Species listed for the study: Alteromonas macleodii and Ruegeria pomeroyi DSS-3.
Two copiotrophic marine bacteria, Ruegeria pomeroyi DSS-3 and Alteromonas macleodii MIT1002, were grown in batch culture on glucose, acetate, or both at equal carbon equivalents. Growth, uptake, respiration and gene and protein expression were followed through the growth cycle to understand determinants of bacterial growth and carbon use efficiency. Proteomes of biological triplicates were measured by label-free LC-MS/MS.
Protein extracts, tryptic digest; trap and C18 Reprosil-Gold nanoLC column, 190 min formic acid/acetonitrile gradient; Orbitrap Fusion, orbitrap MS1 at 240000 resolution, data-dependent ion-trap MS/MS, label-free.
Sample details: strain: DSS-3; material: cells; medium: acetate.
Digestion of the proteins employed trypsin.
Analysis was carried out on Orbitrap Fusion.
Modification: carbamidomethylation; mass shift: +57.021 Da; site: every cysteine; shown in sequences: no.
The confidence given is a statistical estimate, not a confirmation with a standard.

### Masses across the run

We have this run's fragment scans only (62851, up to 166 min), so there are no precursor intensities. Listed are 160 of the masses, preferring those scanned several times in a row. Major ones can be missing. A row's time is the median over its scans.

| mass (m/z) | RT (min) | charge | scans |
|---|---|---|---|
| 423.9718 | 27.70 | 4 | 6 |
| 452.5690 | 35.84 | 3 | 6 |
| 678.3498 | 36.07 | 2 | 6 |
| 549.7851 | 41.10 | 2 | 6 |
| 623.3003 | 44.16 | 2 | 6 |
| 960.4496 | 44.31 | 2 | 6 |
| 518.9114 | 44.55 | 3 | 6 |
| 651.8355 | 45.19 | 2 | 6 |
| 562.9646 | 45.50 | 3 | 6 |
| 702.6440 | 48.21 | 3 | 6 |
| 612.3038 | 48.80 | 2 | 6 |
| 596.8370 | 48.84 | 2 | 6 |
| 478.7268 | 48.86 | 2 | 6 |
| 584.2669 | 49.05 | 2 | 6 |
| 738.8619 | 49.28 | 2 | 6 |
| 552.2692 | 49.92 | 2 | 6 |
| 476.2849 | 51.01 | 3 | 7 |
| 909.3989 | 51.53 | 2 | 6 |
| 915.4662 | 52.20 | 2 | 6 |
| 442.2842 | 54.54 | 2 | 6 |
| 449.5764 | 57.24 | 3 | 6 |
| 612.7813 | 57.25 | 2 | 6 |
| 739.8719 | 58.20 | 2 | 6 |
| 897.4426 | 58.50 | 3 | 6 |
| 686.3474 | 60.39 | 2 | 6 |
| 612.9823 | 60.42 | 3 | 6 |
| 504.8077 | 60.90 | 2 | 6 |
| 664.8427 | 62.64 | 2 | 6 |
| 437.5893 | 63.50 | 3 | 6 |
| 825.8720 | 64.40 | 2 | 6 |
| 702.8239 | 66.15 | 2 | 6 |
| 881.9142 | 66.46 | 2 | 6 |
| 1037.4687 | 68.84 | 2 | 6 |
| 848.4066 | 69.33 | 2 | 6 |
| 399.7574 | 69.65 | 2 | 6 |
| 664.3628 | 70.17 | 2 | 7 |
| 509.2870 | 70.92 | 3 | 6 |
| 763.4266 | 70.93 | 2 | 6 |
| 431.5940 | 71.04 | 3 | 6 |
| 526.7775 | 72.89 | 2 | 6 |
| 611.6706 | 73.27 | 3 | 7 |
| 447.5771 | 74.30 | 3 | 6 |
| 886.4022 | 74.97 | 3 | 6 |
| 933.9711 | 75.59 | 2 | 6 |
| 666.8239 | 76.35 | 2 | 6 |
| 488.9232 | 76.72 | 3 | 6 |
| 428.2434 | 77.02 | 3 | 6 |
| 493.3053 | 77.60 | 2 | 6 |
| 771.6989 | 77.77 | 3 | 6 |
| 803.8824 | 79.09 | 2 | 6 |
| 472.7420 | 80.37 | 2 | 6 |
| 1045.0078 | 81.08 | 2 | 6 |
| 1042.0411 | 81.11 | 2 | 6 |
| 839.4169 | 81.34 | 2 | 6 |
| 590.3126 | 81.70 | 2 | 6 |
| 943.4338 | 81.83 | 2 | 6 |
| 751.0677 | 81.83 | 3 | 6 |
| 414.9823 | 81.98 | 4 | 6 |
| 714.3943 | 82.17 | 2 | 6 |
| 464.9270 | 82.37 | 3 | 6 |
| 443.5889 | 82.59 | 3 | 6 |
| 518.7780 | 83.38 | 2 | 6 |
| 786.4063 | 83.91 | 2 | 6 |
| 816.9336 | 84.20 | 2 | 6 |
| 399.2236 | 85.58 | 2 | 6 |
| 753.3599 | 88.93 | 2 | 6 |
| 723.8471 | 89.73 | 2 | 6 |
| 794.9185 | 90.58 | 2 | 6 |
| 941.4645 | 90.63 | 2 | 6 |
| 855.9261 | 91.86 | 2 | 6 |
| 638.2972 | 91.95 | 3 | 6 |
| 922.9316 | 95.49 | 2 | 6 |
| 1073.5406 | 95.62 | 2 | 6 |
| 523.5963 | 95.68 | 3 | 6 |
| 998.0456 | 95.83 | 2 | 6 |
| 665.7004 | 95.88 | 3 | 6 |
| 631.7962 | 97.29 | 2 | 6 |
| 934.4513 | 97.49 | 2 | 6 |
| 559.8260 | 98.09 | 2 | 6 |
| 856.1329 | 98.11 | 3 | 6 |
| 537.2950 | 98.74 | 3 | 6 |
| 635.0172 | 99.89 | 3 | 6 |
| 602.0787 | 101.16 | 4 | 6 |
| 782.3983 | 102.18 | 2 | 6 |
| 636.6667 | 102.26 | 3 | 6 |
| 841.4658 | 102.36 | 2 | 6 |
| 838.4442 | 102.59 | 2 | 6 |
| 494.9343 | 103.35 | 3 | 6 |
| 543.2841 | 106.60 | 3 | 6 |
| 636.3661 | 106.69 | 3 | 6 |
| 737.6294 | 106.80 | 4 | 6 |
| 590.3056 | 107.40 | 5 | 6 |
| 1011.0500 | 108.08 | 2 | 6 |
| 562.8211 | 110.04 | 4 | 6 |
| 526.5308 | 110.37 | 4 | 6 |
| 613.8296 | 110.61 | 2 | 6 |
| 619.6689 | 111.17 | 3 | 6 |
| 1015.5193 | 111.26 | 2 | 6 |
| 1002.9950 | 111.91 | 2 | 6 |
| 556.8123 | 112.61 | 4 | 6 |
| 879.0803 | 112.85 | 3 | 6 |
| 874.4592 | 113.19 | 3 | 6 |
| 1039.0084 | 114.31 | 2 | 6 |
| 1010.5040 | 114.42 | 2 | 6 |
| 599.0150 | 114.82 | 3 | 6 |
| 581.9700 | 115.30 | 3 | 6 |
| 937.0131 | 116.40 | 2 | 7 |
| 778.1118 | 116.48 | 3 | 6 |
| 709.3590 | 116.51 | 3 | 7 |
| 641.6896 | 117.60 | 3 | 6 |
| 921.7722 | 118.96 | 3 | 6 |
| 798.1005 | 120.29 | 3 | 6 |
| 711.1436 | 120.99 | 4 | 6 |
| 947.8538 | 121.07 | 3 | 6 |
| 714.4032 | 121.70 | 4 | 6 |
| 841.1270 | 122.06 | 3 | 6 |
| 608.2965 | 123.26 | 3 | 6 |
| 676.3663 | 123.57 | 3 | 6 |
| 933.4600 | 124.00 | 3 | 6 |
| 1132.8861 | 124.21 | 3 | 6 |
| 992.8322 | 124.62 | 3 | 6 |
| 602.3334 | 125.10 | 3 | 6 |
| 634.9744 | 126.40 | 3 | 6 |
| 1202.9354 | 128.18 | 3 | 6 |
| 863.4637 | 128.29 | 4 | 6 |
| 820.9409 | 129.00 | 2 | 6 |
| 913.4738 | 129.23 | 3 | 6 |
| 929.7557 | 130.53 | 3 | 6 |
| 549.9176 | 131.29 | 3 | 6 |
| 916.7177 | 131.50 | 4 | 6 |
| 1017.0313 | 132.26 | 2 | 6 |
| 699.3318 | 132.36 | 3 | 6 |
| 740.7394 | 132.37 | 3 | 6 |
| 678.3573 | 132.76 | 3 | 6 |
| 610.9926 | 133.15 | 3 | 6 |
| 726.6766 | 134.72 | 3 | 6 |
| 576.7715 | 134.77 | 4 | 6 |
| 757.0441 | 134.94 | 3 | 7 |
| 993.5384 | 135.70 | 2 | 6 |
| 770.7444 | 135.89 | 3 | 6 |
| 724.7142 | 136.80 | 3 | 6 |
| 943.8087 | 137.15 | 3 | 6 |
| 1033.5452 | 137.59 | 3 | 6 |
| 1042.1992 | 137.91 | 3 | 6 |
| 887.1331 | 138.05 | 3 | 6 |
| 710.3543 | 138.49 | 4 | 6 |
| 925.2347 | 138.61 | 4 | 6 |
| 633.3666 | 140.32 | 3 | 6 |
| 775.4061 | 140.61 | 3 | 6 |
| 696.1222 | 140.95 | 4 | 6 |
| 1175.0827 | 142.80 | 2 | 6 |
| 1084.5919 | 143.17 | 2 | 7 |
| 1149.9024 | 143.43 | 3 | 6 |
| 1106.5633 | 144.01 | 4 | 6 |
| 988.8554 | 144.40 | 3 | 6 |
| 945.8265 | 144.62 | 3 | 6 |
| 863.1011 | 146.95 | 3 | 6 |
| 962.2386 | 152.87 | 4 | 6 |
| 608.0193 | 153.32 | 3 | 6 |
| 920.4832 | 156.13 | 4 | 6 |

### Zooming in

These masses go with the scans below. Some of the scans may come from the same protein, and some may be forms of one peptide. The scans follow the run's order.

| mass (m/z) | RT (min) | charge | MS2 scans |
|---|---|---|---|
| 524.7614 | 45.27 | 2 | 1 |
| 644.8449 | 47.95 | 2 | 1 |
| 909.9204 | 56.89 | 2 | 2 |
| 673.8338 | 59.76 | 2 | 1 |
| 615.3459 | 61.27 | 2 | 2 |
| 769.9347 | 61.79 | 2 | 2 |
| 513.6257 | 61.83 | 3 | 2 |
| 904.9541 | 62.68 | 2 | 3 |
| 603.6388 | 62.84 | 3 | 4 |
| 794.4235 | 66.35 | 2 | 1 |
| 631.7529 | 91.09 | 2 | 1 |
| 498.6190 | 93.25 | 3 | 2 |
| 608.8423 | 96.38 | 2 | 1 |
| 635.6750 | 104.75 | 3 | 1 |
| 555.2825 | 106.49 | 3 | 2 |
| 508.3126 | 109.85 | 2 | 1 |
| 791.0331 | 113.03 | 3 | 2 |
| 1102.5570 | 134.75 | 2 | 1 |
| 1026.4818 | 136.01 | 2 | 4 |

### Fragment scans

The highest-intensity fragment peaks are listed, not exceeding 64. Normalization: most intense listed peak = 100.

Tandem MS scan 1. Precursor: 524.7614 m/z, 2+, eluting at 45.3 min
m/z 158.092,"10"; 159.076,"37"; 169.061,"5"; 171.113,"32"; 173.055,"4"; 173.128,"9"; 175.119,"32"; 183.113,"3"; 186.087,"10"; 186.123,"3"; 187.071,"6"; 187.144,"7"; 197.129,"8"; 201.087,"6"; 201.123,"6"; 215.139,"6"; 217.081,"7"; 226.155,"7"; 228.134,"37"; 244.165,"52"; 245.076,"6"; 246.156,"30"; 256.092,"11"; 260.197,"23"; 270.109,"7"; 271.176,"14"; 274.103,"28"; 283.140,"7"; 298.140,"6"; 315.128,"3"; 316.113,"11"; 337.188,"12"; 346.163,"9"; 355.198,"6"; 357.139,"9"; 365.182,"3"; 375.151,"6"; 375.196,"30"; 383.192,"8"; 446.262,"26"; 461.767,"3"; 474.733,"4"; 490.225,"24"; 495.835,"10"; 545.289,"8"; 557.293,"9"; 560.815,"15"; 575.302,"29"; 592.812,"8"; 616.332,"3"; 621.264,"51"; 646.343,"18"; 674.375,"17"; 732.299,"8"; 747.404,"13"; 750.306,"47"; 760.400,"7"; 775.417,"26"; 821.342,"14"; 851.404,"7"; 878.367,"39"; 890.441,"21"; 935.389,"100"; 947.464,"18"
Matches:
1. TGDTVEGEIK - near certain
Source protein: Transcription termination factor Rho (rho, Q5LLM8)
What each peak is: 159.076 [b2] | 256.092 [b3-H2O] | 260.197 [y2] | 274.103 [b3] | 316.113 [internal-EGE] | 357.139 [b4-H2O] | 375.151 [b4] | 446.262 [y4] | 557.293 [y5-H2O] | 575.302 [y5] | 674.375 [y6] | 775.417 [y7] | 890.441 [y8] | 947.464 [y9]
Further peaks fit a co-eluting peptide: LGGAEMDEAR/2 at m/z 524.74, with 171.113 [b2] | 175.119 [y1] | 228.134 [b3] | 246.156 [y2] | 375.196 [y3] | 490.225 [y4] | 621.264 [y5] | 750.306 [y6] | 821.342 [y7] | 878.367 [y8] | 935.389 [y9]

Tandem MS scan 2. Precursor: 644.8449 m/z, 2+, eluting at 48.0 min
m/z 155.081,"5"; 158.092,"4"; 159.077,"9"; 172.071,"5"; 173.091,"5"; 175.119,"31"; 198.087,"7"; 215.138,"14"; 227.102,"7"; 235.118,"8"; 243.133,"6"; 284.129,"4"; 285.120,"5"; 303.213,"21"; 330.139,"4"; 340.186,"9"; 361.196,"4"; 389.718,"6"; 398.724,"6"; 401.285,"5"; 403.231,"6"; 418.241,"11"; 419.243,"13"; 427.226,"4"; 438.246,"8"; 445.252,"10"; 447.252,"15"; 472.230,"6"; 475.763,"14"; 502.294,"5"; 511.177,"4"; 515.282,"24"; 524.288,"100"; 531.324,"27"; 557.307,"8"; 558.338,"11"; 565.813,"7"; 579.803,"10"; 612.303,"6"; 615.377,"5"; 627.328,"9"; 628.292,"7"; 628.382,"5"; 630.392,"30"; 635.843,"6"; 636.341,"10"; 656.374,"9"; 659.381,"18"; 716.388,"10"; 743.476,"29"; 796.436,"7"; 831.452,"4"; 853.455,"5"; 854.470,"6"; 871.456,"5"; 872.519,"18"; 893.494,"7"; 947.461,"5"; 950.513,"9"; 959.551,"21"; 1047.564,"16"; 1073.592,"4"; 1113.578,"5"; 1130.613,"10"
Matches:
1. GTGNSELVLDRK - toss-up
2. GTGNSEIVLDRK - toss-up
Source protein: Transcription termination factor Rho (rho, Q5LLM8)
What each peak is, assuming the first: 159.077 [b2] | 198.087 [b3-H2O] | 303.213 [y2] | 330.139 [b4] | 418.241 [y3] | 531.324 [y4] | 565.813 [y10++] | 630.392 [y5] | 635.843 [precursor-H2O++] | 743.476 [y6] | 871.456 [b9] | 872.519 [y7] | 959.551 [y8] | 1073.592 [y9] | 1113.578 [y10-NH3] | 1130.613 [y10]
Further peaks fit a co-eluting peptide: LEPGPHTIAAAGR/2 at m/z 645.35, with 175.119 [y1] | 243.133 [b2] | 340.186 [b3] | 445.252 [y5] | 558.338 [y6] | 659.381 [y7] | 796.436 [y8] | 893.494 [y9] | 950.513 [y10] | 1047.564 [y11]

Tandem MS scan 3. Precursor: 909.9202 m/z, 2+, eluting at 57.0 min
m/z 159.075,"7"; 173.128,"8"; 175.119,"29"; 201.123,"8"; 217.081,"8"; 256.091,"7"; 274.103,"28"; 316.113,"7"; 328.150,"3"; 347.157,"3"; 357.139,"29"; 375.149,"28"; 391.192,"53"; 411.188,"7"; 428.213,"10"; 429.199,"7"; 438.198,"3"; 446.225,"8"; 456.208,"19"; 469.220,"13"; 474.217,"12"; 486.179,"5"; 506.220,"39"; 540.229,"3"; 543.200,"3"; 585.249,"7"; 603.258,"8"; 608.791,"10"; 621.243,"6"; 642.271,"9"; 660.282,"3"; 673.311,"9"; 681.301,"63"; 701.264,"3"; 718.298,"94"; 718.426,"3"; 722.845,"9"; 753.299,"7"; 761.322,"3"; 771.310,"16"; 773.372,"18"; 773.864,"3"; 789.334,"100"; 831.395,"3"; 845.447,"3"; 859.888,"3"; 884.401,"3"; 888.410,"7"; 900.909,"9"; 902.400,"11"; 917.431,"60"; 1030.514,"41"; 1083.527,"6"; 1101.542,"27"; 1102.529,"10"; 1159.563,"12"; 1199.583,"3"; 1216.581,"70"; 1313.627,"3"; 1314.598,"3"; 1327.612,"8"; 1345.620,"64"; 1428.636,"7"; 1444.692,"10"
Compared with scan 1, the neutral mass is about 770.32 Da heavier. The peaks in common include that scan's b2, b3 and b4. Shifted by that mass: that scan's y4 to 1216.581 (y11 here), y5 to 1345.620 (y12 here), y6 to 1444.692 (y13 here).
Matches:
1. TGDTVEGEIKAPDDSER - near certain
Source protein: Transcription termination factor Rho (rho, Q5LLM8)
What each peak is: 159.075 [b2] | 173.128 [internal-TV-CO] | 175.119 [y1] | 201.123 [internal-TV] | 217.081 [internal-DT] | 256.091 [b3-H2O] | 274.103 [b3] | 316.113 [internal-EGE] | 347.157 [a4] | 357.139 [b4-H2O] | 375.149 [b4] | 391.192 [y3] | 429.199 [internal-EGEI] | 446.225 [a5] | 456.208 [b5-H2O] | 474.217 [b5] | 506.220 [y4] | 585.249 [b6-H2O] | 603.258 [b6] | 608.791 [y11++] | 621.243 [y5] | 642.271 [b7-H2O] | 660.282 [b7] | 673.311 [y12++] | 701.264 [y6-NH3] | 718.298 [y6] | 722.845 [y13++] | 771.310 [b8-H2O] | 773.372 [y14++] | 789.334 [b8] | 884.401 [b9-H2O] | 900.909 [precursor-H2O++] | 902.400 [b9] | 917.431 [y8] | 1030.514 [b10] | 1083.527 [b11-H2O] | 1101.542 [b11] | 1159.563 [y10] | 1216.581 [y11] | 1313.627 [b13] | 1327.612 [y12-H2O] | 1345.620 [y12] | 1428.636 [b14] | 1444.692 [y13]

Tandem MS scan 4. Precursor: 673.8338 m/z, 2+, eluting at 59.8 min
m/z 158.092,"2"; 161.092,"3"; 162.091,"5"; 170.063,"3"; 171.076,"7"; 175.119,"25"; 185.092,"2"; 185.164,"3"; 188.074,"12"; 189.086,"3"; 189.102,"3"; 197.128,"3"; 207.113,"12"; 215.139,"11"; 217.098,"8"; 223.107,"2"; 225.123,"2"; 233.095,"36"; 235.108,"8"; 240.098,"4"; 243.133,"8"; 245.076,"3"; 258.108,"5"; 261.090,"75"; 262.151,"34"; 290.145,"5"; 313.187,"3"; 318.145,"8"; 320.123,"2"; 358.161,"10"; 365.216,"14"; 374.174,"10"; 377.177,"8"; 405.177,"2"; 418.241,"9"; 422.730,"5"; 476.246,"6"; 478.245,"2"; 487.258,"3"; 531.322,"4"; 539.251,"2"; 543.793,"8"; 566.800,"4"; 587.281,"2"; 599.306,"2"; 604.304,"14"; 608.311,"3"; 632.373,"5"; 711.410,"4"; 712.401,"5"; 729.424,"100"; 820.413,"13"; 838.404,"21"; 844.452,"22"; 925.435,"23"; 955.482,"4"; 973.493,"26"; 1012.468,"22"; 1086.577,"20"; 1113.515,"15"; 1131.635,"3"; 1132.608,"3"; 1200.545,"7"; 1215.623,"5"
Matches:
1. MEIEDPTIKDR - near certain
Source protein: Transcription termination factor Rho (rho, Q5LLM8)
What each peak is: 158.092 [y1-NH3] | 175.119 [y1] | 197.128 [internal-TI-H2O] | 215.139 [internal-TI] | 225.123 [internal-EI-H2O] | 233.095 [a2] | 243.133 [internal-EI] | 245.076 [internal-ED] | 261.090 [b2] | 290.145 [y2] | 358.161 [internal-IED] | 365.216 [y6++] | 374.174 [b3] | 418.241 [y3] | 422.730 [y7++] | 478.245 [y8-H2O++] | 531.322 [y4] | 543.793 [y9++] | 599.306 [y10-H2O++] | 608.311 [y10++] | 632.373 [y5] | 711.410 [y6-H2O] | 712.401 [y6-NH3] | 729.424 [y6] | 844.452 [y7] | 955.482 [y8-H2O] | 973.493 [y8] | 1086.577 [y9] | 1215.623 [y10]

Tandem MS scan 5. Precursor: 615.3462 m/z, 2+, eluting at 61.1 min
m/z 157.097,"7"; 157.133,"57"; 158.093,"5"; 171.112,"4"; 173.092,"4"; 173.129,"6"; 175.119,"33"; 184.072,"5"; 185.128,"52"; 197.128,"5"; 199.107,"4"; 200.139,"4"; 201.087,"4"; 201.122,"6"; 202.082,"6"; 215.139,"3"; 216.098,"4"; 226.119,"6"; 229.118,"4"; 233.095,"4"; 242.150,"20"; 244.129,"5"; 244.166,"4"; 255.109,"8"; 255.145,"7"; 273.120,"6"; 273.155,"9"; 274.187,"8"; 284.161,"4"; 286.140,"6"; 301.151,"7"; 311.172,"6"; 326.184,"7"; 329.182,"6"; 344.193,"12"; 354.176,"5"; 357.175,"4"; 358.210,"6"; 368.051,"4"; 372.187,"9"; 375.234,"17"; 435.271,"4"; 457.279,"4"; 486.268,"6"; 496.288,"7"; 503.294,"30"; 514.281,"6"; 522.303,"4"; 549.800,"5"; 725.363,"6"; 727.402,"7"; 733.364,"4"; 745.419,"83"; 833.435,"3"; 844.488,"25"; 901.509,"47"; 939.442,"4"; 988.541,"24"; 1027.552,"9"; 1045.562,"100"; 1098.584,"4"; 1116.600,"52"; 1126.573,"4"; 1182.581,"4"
Matches:
1. IAGSGVEIQTVR - near certain
Source protein: DNA-binding response regulator (SPO0187, Q5LWY3)
What each peak is: 157.097 [internal-GV] | 157.133 [a2] | 158.093 [y1-NH3] | 173.129 [internal-TV-CO] | 175.119 [y1] | 184.072 [internal-GSG-H2O] | 185.128 [b2] | 201.122 [internal-TV] | 202.082 [internal-GSG] | 216.098 [internal-AGS] | 226.119 [internal-SGV-H2O] | 229.118 [internal-VE] | 242.150 [b3] | 244.129 [internal-SGV] | 273.120 [internal-AGSG] | 274.187 [y2] | 286.140 [internal-GVE] | 301.151 [internal-GSGV] | 311.172 [b4-H2O] | 329.182 [b4] | 358.210 [y3-NH3] | 375.234 [y3] | 486.268 [y4-NH3] | 503.294 [y4] | 514.281 [y10-H2O++] | 549.800 [y11-H2O++] | 727.402 [b8] | 745.419 [y6] | 844.488 [y7] | 901.509 [y8] | 988.541 [y9] | 1027.552 [y10-H2O] | 1045.562 [y10] | 1098.584 [y11-H2O] | 1116.600 [y11]

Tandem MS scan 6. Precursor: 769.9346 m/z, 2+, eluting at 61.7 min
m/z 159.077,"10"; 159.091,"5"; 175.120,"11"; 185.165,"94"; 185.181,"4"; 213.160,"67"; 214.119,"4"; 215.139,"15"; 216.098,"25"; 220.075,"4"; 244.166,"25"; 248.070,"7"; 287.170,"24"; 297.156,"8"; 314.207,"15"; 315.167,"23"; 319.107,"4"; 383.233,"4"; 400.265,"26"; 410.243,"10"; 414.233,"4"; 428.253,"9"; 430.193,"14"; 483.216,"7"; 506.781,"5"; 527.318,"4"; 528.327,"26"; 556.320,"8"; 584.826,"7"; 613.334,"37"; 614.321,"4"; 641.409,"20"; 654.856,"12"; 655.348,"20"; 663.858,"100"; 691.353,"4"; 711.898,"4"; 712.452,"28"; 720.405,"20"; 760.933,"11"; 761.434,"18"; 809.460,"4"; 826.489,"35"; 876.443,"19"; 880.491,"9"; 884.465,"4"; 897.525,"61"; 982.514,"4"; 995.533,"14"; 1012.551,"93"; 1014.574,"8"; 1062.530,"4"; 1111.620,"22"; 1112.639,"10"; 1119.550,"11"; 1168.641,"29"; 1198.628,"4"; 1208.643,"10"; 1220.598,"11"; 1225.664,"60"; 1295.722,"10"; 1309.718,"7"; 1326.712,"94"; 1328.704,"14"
Matches:
1. VLTGGVDANALQRPK - near certain
Source protein: Transcription termination factor Rho (rho, Q5LLM8)
What each peak is: 159.077 [internal-TG] | 185.165 [a2] | 213.160 [b2] | 214.119 [internal-GGV] | 215.139 [internal-LT] | 216.098 [internal-TGG] | 244.166 [y2] | 314.207 [b3] | 315.167 [internal-TGGV] | 400.265 [y3] | 410.243 [b5-H2O] | 428.253 [b5] | 506.781 [y9++] | 527.318 [b6] | 528.327 [y4] | 556.320 [y10++] | 584.826 [y11++] | 613.334 [y12++] | 641.409 [y5] | 654.856 [y13-H2O++] | 655.348 [y13-NH3++] | 663.858 [y13++] | 711.898 [y14-NH3++] | 712.452 [y6] | 720.405 [y14++] | 760.933 [precursor-H2O++] | 761.434 [precursor-H2O++ iso1] | 809.460 [y7-NH3] | 826.489 [y7] | 880.491 [y8-NH3] | 897.525 [y8] | 995.533 [y9-NH3] | 1012.551 [y9] | 1111.620 [y10] | 1168.641 [y11] | 1208.643 [y12-NH3] | 1225.664 [y12] | 1295.722 [b13] | 1326.712 [y13]

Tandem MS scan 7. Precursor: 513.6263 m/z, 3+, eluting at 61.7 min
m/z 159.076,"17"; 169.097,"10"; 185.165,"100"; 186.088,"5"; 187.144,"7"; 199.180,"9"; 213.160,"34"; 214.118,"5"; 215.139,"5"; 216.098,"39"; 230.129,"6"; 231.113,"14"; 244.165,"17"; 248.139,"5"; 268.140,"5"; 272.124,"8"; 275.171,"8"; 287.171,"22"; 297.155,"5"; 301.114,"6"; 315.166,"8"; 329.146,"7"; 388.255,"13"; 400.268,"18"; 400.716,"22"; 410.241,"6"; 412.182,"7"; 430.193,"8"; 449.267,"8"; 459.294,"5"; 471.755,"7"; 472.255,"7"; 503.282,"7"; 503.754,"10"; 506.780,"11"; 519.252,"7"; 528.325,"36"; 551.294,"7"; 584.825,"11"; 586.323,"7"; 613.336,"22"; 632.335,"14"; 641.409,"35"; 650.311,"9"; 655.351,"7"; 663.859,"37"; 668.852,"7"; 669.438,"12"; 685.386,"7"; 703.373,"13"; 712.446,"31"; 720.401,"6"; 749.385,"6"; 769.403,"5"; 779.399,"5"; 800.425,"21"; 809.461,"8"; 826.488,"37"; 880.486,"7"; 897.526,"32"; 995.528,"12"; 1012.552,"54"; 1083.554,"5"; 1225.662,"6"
Same neutral mass as scan 6, in a different charge state and at about the same time. Recurring here: scan 6's y8, y9, y9++, y11++, y12, y12++, y13++ and y14++.
Matches:
1. VLTGGVDANALQRPK - near certain
Source protein: Transcription termination factor Rho (rho, Q5LLM8)
What each peak is: 159.076 [internal-TG] | 185.165 [a2] | 186.088 [internal-AN] | 187.144 [internal-LT-CO] | 213.160 [b2] | 214.118 [internal-GGV] | 215.139 [internal-LT] | 216.098 [internal-TGG] | 244.165 [y2] | 272.124 [internal-GVD] | 301.114 [internal-DAN] | 315.166 [internal-TGGV] | 329.146 [internal-GGVD] | 400.268 [y3] | 410.241 [b5-H2O] | 449.267 [y8++] | 506.780 [y9++] | 528.325 [y4] | 584.825 [y11++] | 613.336 [y12++] | 641.409 [y5] | 655.351 [y13-NH3++] | 663.859 [y13++] | 712.446 [y6] | 720.401 [y14++] | 809.461 [y7-NH3] | 826.488 [y7] | 897.526 [y8] | 995.528 [y9-NH3] | 1012.552 [y9] | 1225.662 [y12]
Further peaks fit a co-eluting peptide: QFVM[+15.9949]DLGAK/2 at m/z 512.76, with 275.171 [y3] | 388.255 [y4] | 503.282 [y5] | 749.385 [y7]

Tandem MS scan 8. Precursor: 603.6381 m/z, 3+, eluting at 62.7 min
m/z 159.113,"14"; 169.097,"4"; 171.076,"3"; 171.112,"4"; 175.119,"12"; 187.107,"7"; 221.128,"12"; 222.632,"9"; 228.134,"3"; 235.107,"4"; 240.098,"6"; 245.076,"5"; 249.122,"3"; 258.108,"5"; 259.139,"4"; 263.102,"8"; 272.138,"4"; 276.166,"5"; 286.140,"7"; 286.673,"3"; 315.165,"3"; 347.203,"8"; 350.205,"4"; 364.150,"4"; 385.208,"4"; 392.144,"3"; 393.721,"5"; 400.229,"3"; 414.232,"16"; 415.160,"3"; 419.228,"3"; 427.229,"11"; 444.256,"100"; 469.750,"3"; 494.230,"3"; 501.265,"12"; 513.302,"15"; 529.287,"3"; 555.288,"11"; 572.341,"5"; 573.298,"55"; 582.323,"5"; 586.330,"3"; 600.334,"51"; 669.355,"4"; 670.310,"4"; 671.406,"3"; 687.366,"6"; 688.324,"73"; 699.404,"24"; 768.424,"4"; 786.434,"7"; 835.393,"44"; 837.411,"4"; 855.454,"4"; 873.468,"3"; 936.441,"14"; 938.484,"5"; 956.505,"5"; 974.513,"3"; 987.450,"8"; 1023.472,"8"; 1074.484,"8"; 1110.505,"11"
Matches:
1. SVKGEVVSSTFDEPATR - near certain
Source protein: Transcription termination factor Rho (rho, Q5LLM8)
What each peak is: 159.113 [a2] | 169.097 [b2-H2O] | 175.119 [y1] | 187.107 [b2] | 221.128 [internal-TF-CO] | 222.632 [y4++] | 235.107 [internal-FD-CO] | 245.076 [internal-DE] | 249.122 [internal-TF] | 259.139 [y2-NH3] | 263.102 [internal-FD] | 276.166 [y2] | 286.140 [internal-GEV] | 315.165 [internal-KGE] | 347.203 [y3] | 350.205 [b7++] | 364.150 [internal-TFD] | 385.208 [b8-NH3++] | 392.144 [internal-FDE] | 393.721 [b8++] | 414.232 [internal-VKGE] | 427.229 [y4-NH3] | 444.256 [y4] | 501.265 [b5] | 555.288 [y5-H2O] | 572.341 [a6] | 573.298 [y5] | 582.323 [b6-H2O] | 600.334 [b6] | 670.310 [y6-H2O] | 671.406 [a7] | 688.324 [y6] | 699.404 [b7] | 768.424 [b8-H2O] | 786.434 [b8] | 835.393 [y7] | 855.454 [b9-H2O] | 873.468 [b9] | 936.441 [y8] | 956.505 [b10-H2O] | 974.513 [b10] | 1023.472 [y9] | 1110.505 [y10]

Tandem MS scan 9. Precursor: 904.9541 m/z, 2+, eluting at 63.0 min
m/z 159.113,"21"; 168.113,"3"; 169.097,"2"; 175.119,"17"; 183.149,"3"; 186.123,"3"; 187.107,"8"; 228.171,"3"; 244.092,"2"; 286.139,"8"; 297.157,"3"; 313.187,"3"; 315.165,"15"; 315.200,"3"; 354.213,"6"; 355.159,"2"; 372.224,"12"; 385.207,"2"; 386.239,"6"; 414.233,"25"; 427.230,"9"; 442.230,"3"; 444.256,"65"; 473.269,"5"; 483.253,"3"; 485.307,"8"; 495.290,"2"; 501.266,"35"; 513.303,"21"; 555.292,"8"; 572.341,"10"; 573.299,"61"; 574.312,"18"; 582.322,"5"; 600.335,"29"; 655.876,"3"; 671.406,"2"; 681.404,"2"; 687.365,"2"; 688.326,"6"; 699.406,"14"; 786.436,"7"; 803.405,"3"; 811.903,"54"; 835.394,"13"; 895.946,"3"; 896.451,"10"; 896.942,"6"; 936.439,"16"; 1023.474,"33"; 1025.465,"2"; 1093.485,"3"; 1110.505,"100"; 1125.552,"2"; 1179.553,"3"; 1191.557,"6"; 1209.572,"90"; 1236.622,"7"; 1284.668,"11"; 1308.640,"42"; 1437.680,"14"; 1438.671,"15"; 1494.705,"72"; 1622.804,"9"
Same neutral mass as scan 8, at another charge and at about the same time. Recurring here: scan 8's y1, y4, y5, y6, y7, y8, y9 and y10.
Matches:
1. SVKGEVVSSTFDEPATR - near certain
Source protein: Transcription termination factor Rho (rho, Q5LLM8)
What each peak is: 159.113 [a2] | 169.097 [b2-H2O] | 175.119 [y1] | 186.123 [internal-KG] | 187.107 [b2] | 228.171 [internal-VK] | 286.139 [internal-GEV] | 297.157 [internal-KGE-H2O] | 315.165 [internal-KGE] | 315.200 [b3] | 354.213 [b4-H2O] | 372.224 [b4] | 385.207 [b8-NH3++] | 414.233 [internal-VKGE] | 427.230 [y4-NH3] | 444.256 [y4] | 473.269 [a5] | 483.253 [b5-H2O] | 501.266 [b5] | 555.292 [y5-H2O] | 572.341 [a6] | 573.299 [y5] | 582.322 [b6-H2O] | 600.335 [b6] | 671.406 [a7] | 688.326 [y6] | 699.406 [b7] | 786.436 [b8] | 811.903 [y15++] | 835.394 [y7] | 895.946 [precursor-H2O++] | 936.439 [y8] | 1023.474 [y9] | 1093.485 [y10-NH3] | 1110.505 [y10] | 1191.557 [y11-H2O] | 1209.572 [y11] | 1308.640 [y12] | 1437.680 [y13] | 1438.671 [y13 iso1] | 1494.705 [y14] | 1622.804 [y15]

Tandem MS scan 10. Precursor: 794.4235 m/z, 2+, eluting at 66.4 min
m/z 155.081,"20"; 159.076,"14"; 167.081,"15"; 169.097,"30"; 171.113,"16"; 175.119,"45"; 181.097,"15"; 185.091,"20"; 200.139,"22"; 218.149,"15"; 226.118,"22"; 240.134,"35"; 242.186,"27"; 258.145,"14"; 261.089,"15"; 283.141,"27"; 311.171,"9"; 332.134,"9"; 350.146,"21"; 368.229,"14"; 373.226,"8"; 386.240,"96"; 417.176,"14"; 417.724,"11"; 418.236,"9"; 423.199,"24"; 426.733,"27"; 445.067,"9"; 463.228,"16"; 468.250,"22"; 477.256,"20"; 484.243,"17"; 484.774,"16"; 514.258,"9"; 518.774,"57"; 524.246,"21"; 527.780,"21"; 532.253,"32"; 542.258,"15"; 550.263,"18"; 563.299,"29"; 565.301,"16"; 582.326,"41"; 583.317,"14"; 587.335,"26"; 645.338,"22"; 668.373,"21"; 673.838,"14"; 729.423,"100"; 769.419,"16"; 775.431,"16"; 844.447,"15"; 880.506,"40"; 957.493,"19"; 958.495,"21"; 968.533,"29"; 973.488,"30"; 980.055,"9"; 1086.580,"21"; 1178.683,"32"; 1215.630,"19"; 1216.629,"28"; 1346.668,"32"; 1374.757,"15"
Relative to scan 4, the neutral mass is about 241.18 Da heavier. Shared peaks include scan 4's y1, y3, y6, y7, y8, y9 and y10.
Matches:
1. LKMEIEDPTIKDR - near certain
Source protein: Transcription termination factor Rho (rho, Q5LLM8)
What each peak is: 175.119 [y1] | 242.186 [b2] | 373.226 [b3] | 418.236 [y3] | 673.838 [y11++] | 729.423 [y6] | 844.447 [y7] | 973.488 [y8] | 1086.580 [y9] | 1215.630 [y10] | 1346.668 [y11]

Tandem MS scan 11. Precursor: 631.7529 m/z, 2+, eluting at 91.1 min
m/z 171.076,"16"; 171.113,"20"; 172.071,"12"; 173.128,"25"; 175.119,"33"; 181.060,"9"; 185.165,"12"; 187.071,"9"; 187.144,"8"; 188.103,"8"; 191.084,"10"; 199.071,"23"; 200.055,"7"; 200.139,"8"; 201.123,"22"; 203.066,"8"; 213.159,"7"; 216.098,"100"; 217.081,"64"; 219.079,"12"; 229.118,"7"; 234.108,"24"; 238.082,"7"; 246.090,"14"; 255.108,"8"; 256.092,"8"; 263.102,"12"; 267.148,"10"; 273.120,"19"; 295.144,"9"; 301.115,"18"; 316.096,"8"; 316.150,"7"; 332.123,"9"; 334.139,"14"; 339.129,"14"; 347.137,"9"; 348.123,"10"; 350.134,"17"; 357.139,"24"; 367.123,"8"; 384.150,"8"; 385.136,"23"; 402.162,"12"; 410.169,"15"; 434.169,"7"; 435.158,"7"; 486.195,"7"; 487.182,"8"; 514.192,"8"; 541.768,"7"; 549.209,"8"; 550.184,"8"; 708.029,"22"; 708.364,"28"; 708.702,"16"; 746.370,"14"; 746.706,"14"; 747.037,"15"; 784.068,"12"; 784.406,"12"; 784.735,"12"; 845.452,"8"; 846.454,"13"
Matches:
1. TNGEFFDSMNT - very likely
Source protein: Transcription termination factor Rho (rho, Q5LLM8)
What each peak is: 188.103 [a2] | 199.071 [b2-NH3] | 216.098 [b2] | 217.081 [y2-NH3] | 234.108 [y2] | 255.108 [b3-H2O] | 256.092 [b3-NH3] | 273.120 [b3] | 301.115 [internal-NGE] | 332.123 [internal-FDS-H2O] | 334.139 [internal-GEF] | 347.137 [y3-H2O] | 348.123 [y3-NH3] | 350.134 [internal-FDS] | 384.150 [b4-H2O] | 385.136 [b4-NH3] | 402.162 [b4] | 410.169 [internal-FFD] | 434.169 [y4-H2O] | 435.158 [y4-NH3] | 550.184 [y5-NH3]

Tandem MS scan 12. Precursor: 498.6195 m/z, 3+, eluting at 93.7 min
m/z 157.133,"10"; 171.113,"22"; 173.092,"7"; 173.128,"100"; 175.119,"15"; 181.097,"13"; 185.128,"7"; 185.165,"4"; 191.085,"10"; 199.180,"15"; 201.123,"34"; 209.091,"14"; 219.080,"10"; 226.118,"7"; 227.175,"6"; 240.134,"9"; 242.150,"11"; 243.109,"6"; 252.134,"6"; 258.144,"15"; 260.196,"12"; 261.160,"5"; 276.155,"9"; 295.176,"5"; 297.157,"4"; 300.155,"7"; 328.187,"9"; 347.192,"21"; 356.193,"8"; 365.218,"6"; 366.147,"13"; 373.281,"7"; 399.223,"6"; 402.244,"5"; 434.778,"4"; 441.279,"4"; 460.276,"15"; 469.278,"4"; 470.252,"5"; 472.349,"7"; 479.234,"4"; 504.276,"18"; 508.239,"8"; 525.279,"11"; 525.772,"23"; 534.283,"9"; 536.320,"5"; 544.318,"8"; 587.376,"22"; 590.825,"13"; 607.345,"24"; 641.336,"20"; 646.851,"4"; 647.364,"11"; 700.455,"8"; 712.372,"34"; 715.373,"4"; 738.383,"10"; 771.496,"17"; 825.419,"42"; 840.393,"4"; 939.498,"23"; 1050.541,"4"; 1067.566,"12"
Matches:
1. TVILQNIAHSIER - near certain
Source protein: Transcription termination factor Rho (rho, Q5LLM8)
What each peak is: 157.133 [internal-IA-CO] | 173.128 [a2] | 175.119 [y1] | 185.128 [internal-IA] | 199.180 [internal-IL-CO] | 201.123 [b2] | 227.175 [internal-IL] | 242.150 [internal-LQ] | 243.109 [internal-QN] | 356.193 [internal-LQN] | 469.278 [internal-ILQN] | 470.252 [y8++] | 504.276 [y4] | 525.279 [y9-H2O++] | 525.772 [y9-NH3++] | 534.283 [y9++] | 590.825 [y10++] | 641.336 [y5] | 647.364 [y11++] | 712.372 [y6] | 939.498 [y8] | 1050.541 [y9-NH3] | 1067.566 [y9]

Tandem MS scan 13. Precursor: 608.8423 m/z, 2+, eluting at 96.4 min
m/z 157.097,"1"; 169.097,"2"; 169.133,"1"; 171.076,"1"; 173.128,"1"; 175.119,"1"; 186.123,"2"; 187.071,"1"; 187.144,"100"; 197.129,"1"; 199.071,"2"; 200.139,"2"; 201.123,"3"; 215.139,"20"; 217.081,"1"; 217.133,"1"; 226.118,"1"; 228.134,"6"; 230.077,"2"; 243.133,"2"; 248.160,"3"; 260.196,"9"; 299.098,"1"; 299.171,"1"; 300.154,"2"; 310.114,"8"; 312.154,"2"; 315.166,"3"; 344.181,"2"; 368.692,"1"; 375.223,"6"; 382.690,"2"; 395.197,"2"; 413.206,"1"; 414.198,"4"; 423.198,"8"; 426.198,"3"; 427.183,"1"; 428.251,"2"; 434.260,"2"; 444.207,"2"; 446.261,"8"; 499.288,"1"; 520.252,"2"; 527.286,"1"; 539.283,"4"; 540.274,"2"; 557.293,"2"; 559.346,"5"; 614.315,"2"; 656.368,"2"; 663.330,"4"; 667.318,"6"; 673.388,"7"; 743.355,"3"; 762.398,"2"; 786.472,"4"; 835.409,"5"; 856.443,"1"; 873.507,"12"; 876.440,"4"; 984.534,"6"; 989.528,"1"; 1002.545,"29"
Matches:
1. TIESLNLADLK - near certain
Source protein: Transcription termination factor Rho (rho, Q5LLM8)
What each peak is: 173.128 [internal-SL-CO] | 187.071 [internal-AD] | 187.144 [a2] | 197.129 [b2-H2O] | 199.071 [internal-ES-H2O] | 200.139 [internal-LN-CO] | 201.123 [internal-SL] | 215.139 [b2] | 217.081 [internal-ES] | 228.134 [internal-LN] | 243.133 [internal-IE] | 260.196 [y2] | 299.171 [internal-NLA] | 300.154 [internal-LAD] | 315.166 [internal-SLN] | 344.181 [b3] | 375.223 [y3] | 413.206 [b4-H2O] | 414.198 [internal-NLAD] | 428.251 [y4-H2O] | 444.207 [internal-ESLN] | 446.261 [y4] | 559.346 [y5] | 673.388 [y6] | 786.472 [y7] | 873.507 [y8] | 984.534 [y9-H2O] | 1002.545 [y9]
Further peaks fit a co-eluting peptide: DGHLPFPAINVNDSVTK/3 at m/z 608.65, with 248.160 [y2] | 310.114 [b3] | 423.198 [b4] | 434.260 [y4] | 520.252 [b5] | 663.330 [y6] | 667.318 [b6] | 762.398 [y7] | 835.409 [b8] | 876.440 [y8] | 989.528 [y9]

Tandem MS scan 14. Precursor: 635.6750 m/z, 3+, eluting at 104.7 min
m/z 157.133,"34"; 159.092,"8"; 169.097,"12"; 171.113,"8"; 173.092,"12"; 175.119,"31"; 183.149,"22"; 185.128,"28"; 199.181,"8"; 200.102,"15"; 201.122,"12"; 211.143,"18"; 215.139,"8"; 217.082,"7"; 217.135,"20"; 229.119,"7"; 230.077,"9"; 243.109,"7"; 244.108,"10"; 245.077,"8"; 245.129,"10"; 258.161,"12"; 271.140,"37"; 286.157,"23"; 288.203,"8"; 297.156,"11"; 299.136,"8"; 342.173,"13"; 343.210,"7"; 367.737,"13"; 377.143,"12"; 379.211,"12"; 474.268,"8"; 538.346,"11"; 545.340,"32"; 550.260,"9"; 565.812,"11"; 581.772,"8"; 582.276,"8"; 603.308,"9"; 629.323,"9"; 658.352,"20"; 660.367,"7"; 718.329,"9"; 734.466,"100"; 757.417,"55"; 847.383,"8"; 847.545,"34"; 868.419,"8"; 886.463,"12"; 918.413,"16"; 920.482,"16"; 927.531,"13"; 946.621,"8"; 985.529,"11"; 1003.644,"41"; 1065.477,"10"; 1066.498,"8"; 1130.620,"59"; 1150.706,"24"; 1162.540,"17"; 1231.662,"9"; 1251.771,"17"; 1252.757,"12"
Matches:
1. IAFDNLTPLYPDERLK - very likely
Source protein: Transcription termination factor Rho (rho, Q5LLM8)
What each peak is: 157.133 [a2] | 185.128 [b2] | 377.143 [internal-FDN] | 379.211 [y6++] | 545.340 [y4] | 565.812 [y9++] | 660.367 [y5] | 757.417 [y6] | 920.482 [y7] | 985.529 [b9] | 1130.620 [y9] | 1231.662 [y10]
Further peaks fit a co-eluting peptide: AAQAAGGQTFGVIPVHLLR/3 at m/z 636.03, with 175.119 [y1] | 271.140 [b3] | 288.203 [y2] | 538.346 [y4] | 734.466 [y6] | 847.545 [y7] | 946.621 [y8] | 1003.644 [y9] | 1150.706 [y10]

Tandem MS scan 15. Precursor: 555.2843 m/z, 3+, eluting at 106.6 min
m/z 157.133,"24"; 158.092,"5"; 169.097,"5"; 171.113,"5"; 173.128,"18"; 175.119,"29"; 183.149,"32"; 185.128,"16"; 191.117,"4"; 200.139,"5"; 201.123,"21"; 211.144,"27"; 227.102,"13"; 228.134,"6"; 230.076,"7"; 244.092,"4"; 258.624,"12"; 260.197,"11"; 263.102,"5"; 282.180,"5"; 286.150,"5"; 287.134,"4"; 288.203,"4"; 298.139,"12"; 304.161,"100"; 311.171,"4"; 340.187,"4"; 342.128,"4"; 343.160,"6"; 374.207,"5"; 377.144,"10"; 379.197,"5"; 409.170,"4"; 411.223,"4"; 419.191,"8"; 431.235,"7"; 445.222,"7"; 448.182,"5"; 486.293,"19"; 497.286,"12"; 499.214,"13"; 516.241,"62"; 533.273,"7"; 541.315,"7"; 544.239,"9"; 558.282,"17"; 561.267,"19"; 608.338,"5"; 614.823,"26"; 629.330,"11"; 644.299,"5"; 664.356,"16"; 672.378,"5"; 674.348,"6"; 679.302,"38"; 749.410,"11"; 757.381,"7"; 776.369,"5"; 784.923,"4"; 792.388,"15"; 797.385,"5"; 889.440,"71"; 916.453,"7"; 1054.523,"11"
Compared with scan 14, this peptide measures about 241.17 Da lighter. The peaks in common include scan 14's b2. Shifted by that mass, divided by the ion's charge: that scan's y4 to 304.161 (y2 here), y5 to 419.191 (y3 here), y6 to 516.241 (y4 here), y6++ to 258.624 (y4++ here), y7 to 679.302 (y5 here).
Matches:
1. IAFDNLTPLYPDER - near certain
Source protein: Transcription termination factor Rho (rho, Q5LLM8)
What each peak is: 157.133 [a2] | 158.092 [y1-NH3] | 175.119 [y1] | 183.149 [internal-PL-CO] | 185.128 [b2] | 200.139 [internal-NL-CO] | 211.144 [internal-PL] | 228.134 [internal-NL] | 230.076 [internal-DN] | 258.624 [y4++] | 263.102 [internal-FD] | 286.150 [y2-H2O] | 287.134 [y2-NH3] | 304.161 [y2] | 342.128 [internal-PDE] | 343.160 [internal-DNL] | 374.207 [internal-PLY] | 377.144 [internal-FDN] | 419.191 [y3] | 445.222 [y7++] | 448.182 [internal-AFDN] | 499.214 [y4-NH3] | 516.241 [y4] | 533.273 [a5] | 544.239 [b5-NH3] | 561.267 [b5] | 674.348 [b6] | 679.302 [y5] | 757.381 [b7-H2O] | 792.388 [y6] | 889.440 [y7]

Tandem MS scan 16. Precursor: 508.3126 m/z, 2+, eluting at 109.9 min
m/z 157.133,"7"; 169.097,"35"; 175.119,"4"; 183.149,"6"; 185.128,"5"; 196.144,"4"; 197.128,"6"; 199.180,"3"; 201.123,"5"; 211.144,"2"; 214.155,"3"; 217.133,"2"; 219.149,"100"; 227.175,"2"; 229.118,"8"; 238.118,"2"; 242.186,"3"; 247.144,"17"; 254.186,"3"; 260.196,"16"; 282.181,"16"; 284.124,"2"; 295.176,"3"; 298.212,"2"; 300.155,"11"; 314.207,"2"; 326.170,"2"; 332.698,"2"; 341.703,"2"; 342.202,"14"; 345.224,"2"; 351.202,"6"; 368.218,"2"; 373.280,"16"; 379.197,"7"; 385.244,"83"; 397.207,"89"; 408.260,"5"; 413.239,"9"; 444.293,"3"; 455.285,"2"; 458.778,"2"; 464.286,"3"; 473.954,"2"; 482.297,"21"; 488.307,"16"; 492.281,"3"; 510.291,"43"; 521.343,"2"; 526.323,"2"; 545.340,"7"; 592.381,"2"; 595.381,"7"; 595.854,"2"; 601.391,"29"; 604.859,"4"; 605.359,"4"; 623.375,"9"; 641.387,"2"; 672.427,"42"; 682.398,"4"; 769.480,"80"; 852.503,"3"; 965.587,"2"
Matches:
1. VFPAIDILK - near certain
Source protein: Transcription termination factor Rho (rho, Q5LLM8)
What each peak is: 157.133 [internal-AI-CO] | 169.097 [internal-PA] | 185.128 [internal-AI] | 199.180 [internal-IL-CO] | 201.123 [internal-ID-CO] | 219.149 [a2] | 227.175 [internal-IL] | 229.118 [internal-ID] | 242.186 [y2-H2O] | 247.144 [b2] | 260.196 [y2] | 282.181 [internal-PAI] | 300.155 [internal-AID] | 342.202 [internal-IDI] | 373.280 [y3] | 385.244 [y7++] | 397.207 [internal-PAID] | 413.239 [internal-AIDI] | 455.285 [internal-IDIL] | 458.778 [y8++] | 488.307 [y4] | 510.291 [internal-PAIDI] | 601.391 [y5] | 623.375 [internal-PAIDIL] | 672.427 [y6] | 769.480 [y7]
Further peaks fit a co-eluting peptide: QIALIAPIKDLGLHTVAVR/4 at m/z 507.81, with 175.119 [y1] | 345.224 [y3] | 444.293 [y4] | 545.340 [y5] | 682.398 [y6] | 852.503 [y8] | 965.587 [y9]

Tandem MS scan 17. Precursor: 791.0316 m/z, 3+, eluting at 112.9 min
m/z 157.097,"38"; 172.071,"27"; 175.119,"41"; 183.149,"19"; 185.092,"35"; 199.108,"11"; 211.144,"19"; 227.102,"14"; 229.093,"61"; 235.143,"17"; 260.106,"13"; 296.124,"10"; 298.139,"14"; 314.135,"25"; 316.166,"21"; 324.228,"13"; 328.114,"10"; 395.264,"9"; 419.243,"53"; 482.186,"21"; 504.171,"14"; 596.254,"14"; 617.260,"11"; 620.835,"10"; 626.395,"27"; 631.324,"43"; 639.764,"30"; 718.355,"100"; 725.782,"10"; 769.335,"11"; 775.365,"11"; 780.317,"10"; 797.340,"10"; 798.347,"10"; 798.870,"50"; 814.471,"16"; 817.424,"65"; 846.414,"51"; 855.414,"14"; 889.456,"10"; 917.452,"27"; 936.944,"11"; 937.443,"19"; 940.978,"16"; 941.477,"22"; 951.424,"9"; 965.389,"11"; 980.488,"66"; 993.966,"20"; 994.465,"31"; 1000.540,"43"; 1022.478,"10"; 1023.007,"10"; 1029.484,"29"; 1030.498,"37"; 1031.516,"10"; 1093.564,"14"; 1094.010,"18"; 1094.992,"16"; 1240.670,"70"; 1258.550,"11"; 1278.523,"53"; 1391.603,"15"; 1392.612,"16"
Matches:
1. SPEANYLPGPDDIYVSPDMIR, carrying a sodium ion in place of a proton (+21.982 Da) at an undetermined site - very likely
Source protein: Transcription termination factor Rho (rho, Q5LLM8)
What each peak is: 157.097 [a2] | 175.119 [y1] | 183.149 [internal-LP-CO] | 185.092 [b2] | 199.108 [internal-PE-CO] | 211.144 [internal-LP] | 227.102 [internal-PE] | 296.124 [b3-H2O] | 298.139 [internal-PEA] | 314.135 [b3] | 316.166 [y5++] | 419.243 [y3] | 482.186 [b5-NH3] | 504.171 [internal-PGPD[+21.9819]D] | 631.324 [y5] | 718.355 [y6] | 775.365 [b7] | 798.870 [y14++] | 817.424 [y7] | 846.414 [y15-H2O++] | 855.414 [y15++] | 936.944 [y16++] | 937.443 [y16++ iso1] | 980.488 [y8] | 993.966 [y17++] | 994.465 [y17++ iso1] | 1029.484 [y18++] | 1093.564 [y9] | 1094.010 [y19++] | 1278.523 [b12] | 1391.603 [b13] | 1392.612 [b13 iso1]

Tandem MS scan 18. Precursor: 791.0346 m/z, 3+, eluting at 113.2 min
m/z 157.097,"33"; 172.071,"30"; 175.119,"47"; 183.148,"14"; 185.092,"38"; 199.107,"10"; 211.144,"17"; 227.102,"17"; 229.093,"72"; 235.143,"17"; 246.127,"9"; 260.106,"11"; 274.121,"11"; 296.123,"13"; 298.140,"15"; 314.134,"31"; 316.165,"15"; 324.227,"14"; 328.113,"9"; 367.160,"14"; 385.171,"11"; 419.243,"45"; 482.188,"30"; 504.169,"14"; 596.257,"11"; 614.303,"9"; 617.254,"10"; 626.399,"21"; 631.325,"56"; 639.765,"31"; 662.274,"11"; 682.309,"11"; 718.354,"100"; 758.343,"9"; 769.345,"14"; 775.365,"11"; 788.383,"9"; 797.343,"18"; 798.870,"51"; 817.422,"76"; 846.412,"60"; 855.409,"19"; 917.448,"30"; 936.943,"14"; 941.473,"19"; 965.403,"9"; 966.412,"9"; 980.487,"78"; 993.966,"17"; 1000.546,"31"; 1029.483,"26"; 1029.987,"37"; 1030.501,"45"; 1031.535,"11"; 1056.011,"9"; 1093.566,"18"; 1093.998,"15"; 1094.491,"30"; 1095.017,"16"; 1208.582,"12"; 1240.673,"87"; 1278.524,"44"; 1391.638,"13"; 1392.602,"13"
The same precursor as scan 17 and at about the same time. Shared peaks include scan 17's y8, y9, y14++, y15++, y16++, y17++, y18++ and y19++.
Matches:
1. SPEANYLPGPDDIYVSPDMIR, carrying a sodium ion in place of a proton (+21.982 Da) at an undetermined site - very likely
Source protein: Transcription termination factor Rho (rho, Q5LLM8)
What each peak is: 157.097 [a2] | 175.119 [y1] | 183.148 [internal-LP-CO] | 185.092 [b2] | 199.107 [internal-PE-CO] | 211.144 [internal-LP] | 227.102 [internal-PE] | 296.123 [b3-H2O] | 298.140 [internal-PEA] | 314.134 [b3] | 316.165 [y5++] | 367.160 [b4-H2O] | 385.171 [b4] | 419.243 [y3] | 482.188 [b5-NH3] | 504.169 [internal-PGPD[+21.9819]D] | 617.254 [internal-PGPD[+21.9819]DI] | 631.325 [y5] | 662.274 [b6] | 718.354 [y6] | 775.365 [b7] | 798.870 [y14++] | 817.422 [y7] | 846.412 [y15-H2O++] | 855.409 [y15++] | 936.943 [y16++] | 980.487 [y8] | 993.966 [y17++] | 1029.483 [y18++] | 1029.987 [y18++ iso1] | 1093.566 [y9] | 1093.998 [y19++] | 1094.491 [y19++ iso1] | 1278.524 [b12]

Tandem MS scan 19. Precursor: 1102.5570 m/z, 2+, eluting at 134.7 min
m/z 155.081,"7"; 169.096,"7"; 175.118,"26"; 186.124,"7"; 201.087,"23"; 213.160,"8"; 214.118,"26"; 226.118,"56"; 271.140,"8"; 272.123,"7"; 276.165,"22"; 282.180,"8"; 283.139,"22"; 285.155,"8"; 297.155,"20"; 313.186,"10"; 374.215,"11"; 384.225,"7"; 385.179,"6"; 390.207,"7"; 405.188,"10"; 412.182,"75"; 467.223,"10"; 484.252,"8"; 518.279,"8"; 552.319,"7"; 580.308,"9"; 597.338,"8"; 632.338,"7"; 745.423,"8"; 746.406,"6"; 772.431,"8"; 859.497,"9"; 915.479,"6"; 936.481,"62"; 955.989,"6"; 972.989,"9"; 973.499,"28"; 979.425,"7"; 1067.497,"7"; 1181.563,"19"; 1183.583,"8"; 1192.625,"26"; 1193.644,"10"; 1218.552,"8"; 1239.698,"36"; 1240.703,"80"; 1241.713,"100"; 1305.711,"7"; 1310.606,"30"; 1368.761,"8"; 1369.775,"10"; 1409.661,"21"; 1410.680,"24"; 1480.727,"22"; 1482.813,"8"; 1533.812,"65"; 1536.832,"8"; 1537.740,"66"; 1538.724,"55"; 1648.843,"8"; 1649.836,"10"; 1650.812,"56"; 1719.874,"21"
Matches: none found

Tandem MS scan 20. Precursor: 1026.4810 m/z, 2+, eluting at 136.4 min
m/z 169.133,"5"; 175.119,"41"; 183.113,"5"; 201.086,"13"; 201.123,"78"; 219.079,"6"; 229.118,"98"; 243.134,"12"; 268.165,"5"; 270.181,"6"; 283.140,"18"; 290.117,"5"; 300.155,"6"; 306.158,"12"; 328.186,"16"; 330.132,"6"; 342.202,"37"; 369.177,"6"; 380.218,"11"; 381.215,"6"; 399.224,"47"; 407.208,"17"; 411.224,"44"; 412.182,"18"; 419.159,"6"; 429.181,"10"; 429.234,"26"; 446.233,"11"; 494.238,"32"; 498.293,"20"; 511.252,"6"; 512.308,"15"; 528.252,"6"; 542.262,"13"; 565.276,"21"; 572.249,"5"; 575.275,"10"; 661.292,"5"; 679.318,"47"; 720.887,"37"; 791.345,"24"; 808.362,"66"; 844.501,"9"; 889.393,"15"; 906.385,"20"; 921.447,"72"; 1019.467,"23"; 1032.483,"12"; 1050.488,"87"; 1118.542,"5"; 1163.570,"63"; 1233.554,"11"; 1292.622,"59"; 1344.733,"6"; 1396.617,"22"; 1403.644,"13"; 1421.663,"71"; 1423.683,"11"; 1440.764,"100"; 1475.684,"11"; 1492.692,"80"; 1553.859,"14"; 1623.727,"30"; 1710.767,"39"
Matches:
1. DLLSMAEELEIENASTMR - near certain
Source protein: Transcription termination factor Rho (rho, Q5LLM8)
What each peak is: 175.119 [y1] | 201.086 [internal-AE] | 201.123 [a2] | 219.079 [internal-SM] | 229.118 [b2] | 243.134 [internal-EL] | 290.117 [internal-SMA] | 306.158 [y2] | 330.132 [internal-AEE] | 342.202 [b3] | 407.208 [y3] | 411.224 [b4-H2O] | 419.159 [internal-SMAE] | 429.234 [b4] | 494.238 [y4] | 542.262 [b5-H2O] | 565.276 [y5] | 679.318 [y6] | 808.362 [y7] | 889.393 [b8] | 921.447 [y8] | 1032.483 [y9-H2O] | 1050.488 [y9] | 1163.570 [y10] | 1292.622 [y11] | 1403.644 [y12-H2O] | 1421.663 [y12] | 1492.692 [y13] | 1623.727 [y14] | 1710.767 [y15]

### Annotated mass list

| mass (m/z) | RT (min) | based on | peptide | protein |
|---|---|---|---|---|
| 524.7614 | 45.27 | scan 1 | TGDTVEGEIK | rho |
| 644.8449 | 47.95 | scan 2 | GTGNSELVLDRK (I or L uncertain) | rho |
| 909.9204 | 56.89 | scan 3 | TGDTVEGEIKAPDDSER | rho |
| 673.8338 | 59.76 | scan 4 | MEIEDPTIKDR | rho |
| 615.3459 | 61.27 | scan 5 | IAGSGVEIQTVR | DNA-binding response regulator (Q5LWY3) |
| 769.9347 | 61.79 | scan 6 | VLTGGVDANALQRPK | rho |
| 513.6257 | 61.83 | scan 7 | VLTGGVDANALQRPK | rho |
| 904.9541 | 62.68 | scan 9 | SVKGEVVSSTFDEPATR | rho |
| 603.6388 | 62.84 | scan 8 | SVKGEVVSSTFDEPATR | rho |
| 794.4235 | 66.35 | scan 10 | LKMEIEDPTIKDR | rho |
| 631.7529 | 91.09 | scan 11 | TNGEFFDSMNT | rho |
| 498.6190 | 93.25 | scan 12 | TVILQNIAHSIER | rho |
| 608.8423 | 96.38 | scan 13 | TIESLNLADLK | rho |
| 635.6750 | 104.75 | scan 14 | IAFDNLTPLYPDERLK | rho |
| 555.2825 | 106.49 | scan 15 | IAFDNLTPLYPDER | rho |
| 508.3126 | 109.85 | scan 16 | VFPAIDILK | rho |
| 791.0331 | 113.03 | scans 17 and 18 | SPEANYLPGPDDIYVSPDMIR with a sodium ion in place of a proton (+21.982 Da) (unlocalised) | rho |
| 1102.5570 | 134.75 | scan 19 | unknown | - |
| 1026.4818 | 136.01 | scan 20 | DLLSMAEELEIENASTMR | rho |

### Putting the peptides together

- Scans 1, 2, 3, 4, 6, 7, 8, 9, 10, 11, 12, 13, 14, 15, 16, 17, 18 and 20: 15 peptides of Transcription termination factor Rho (rho, Q5LLM8). These scans cover residues 2-12, 18-35, 72-92, 98-114, 136-162, 190-202, 227-243, 289-303, 342-353, 359-367 and 413-423 of its 423 residues.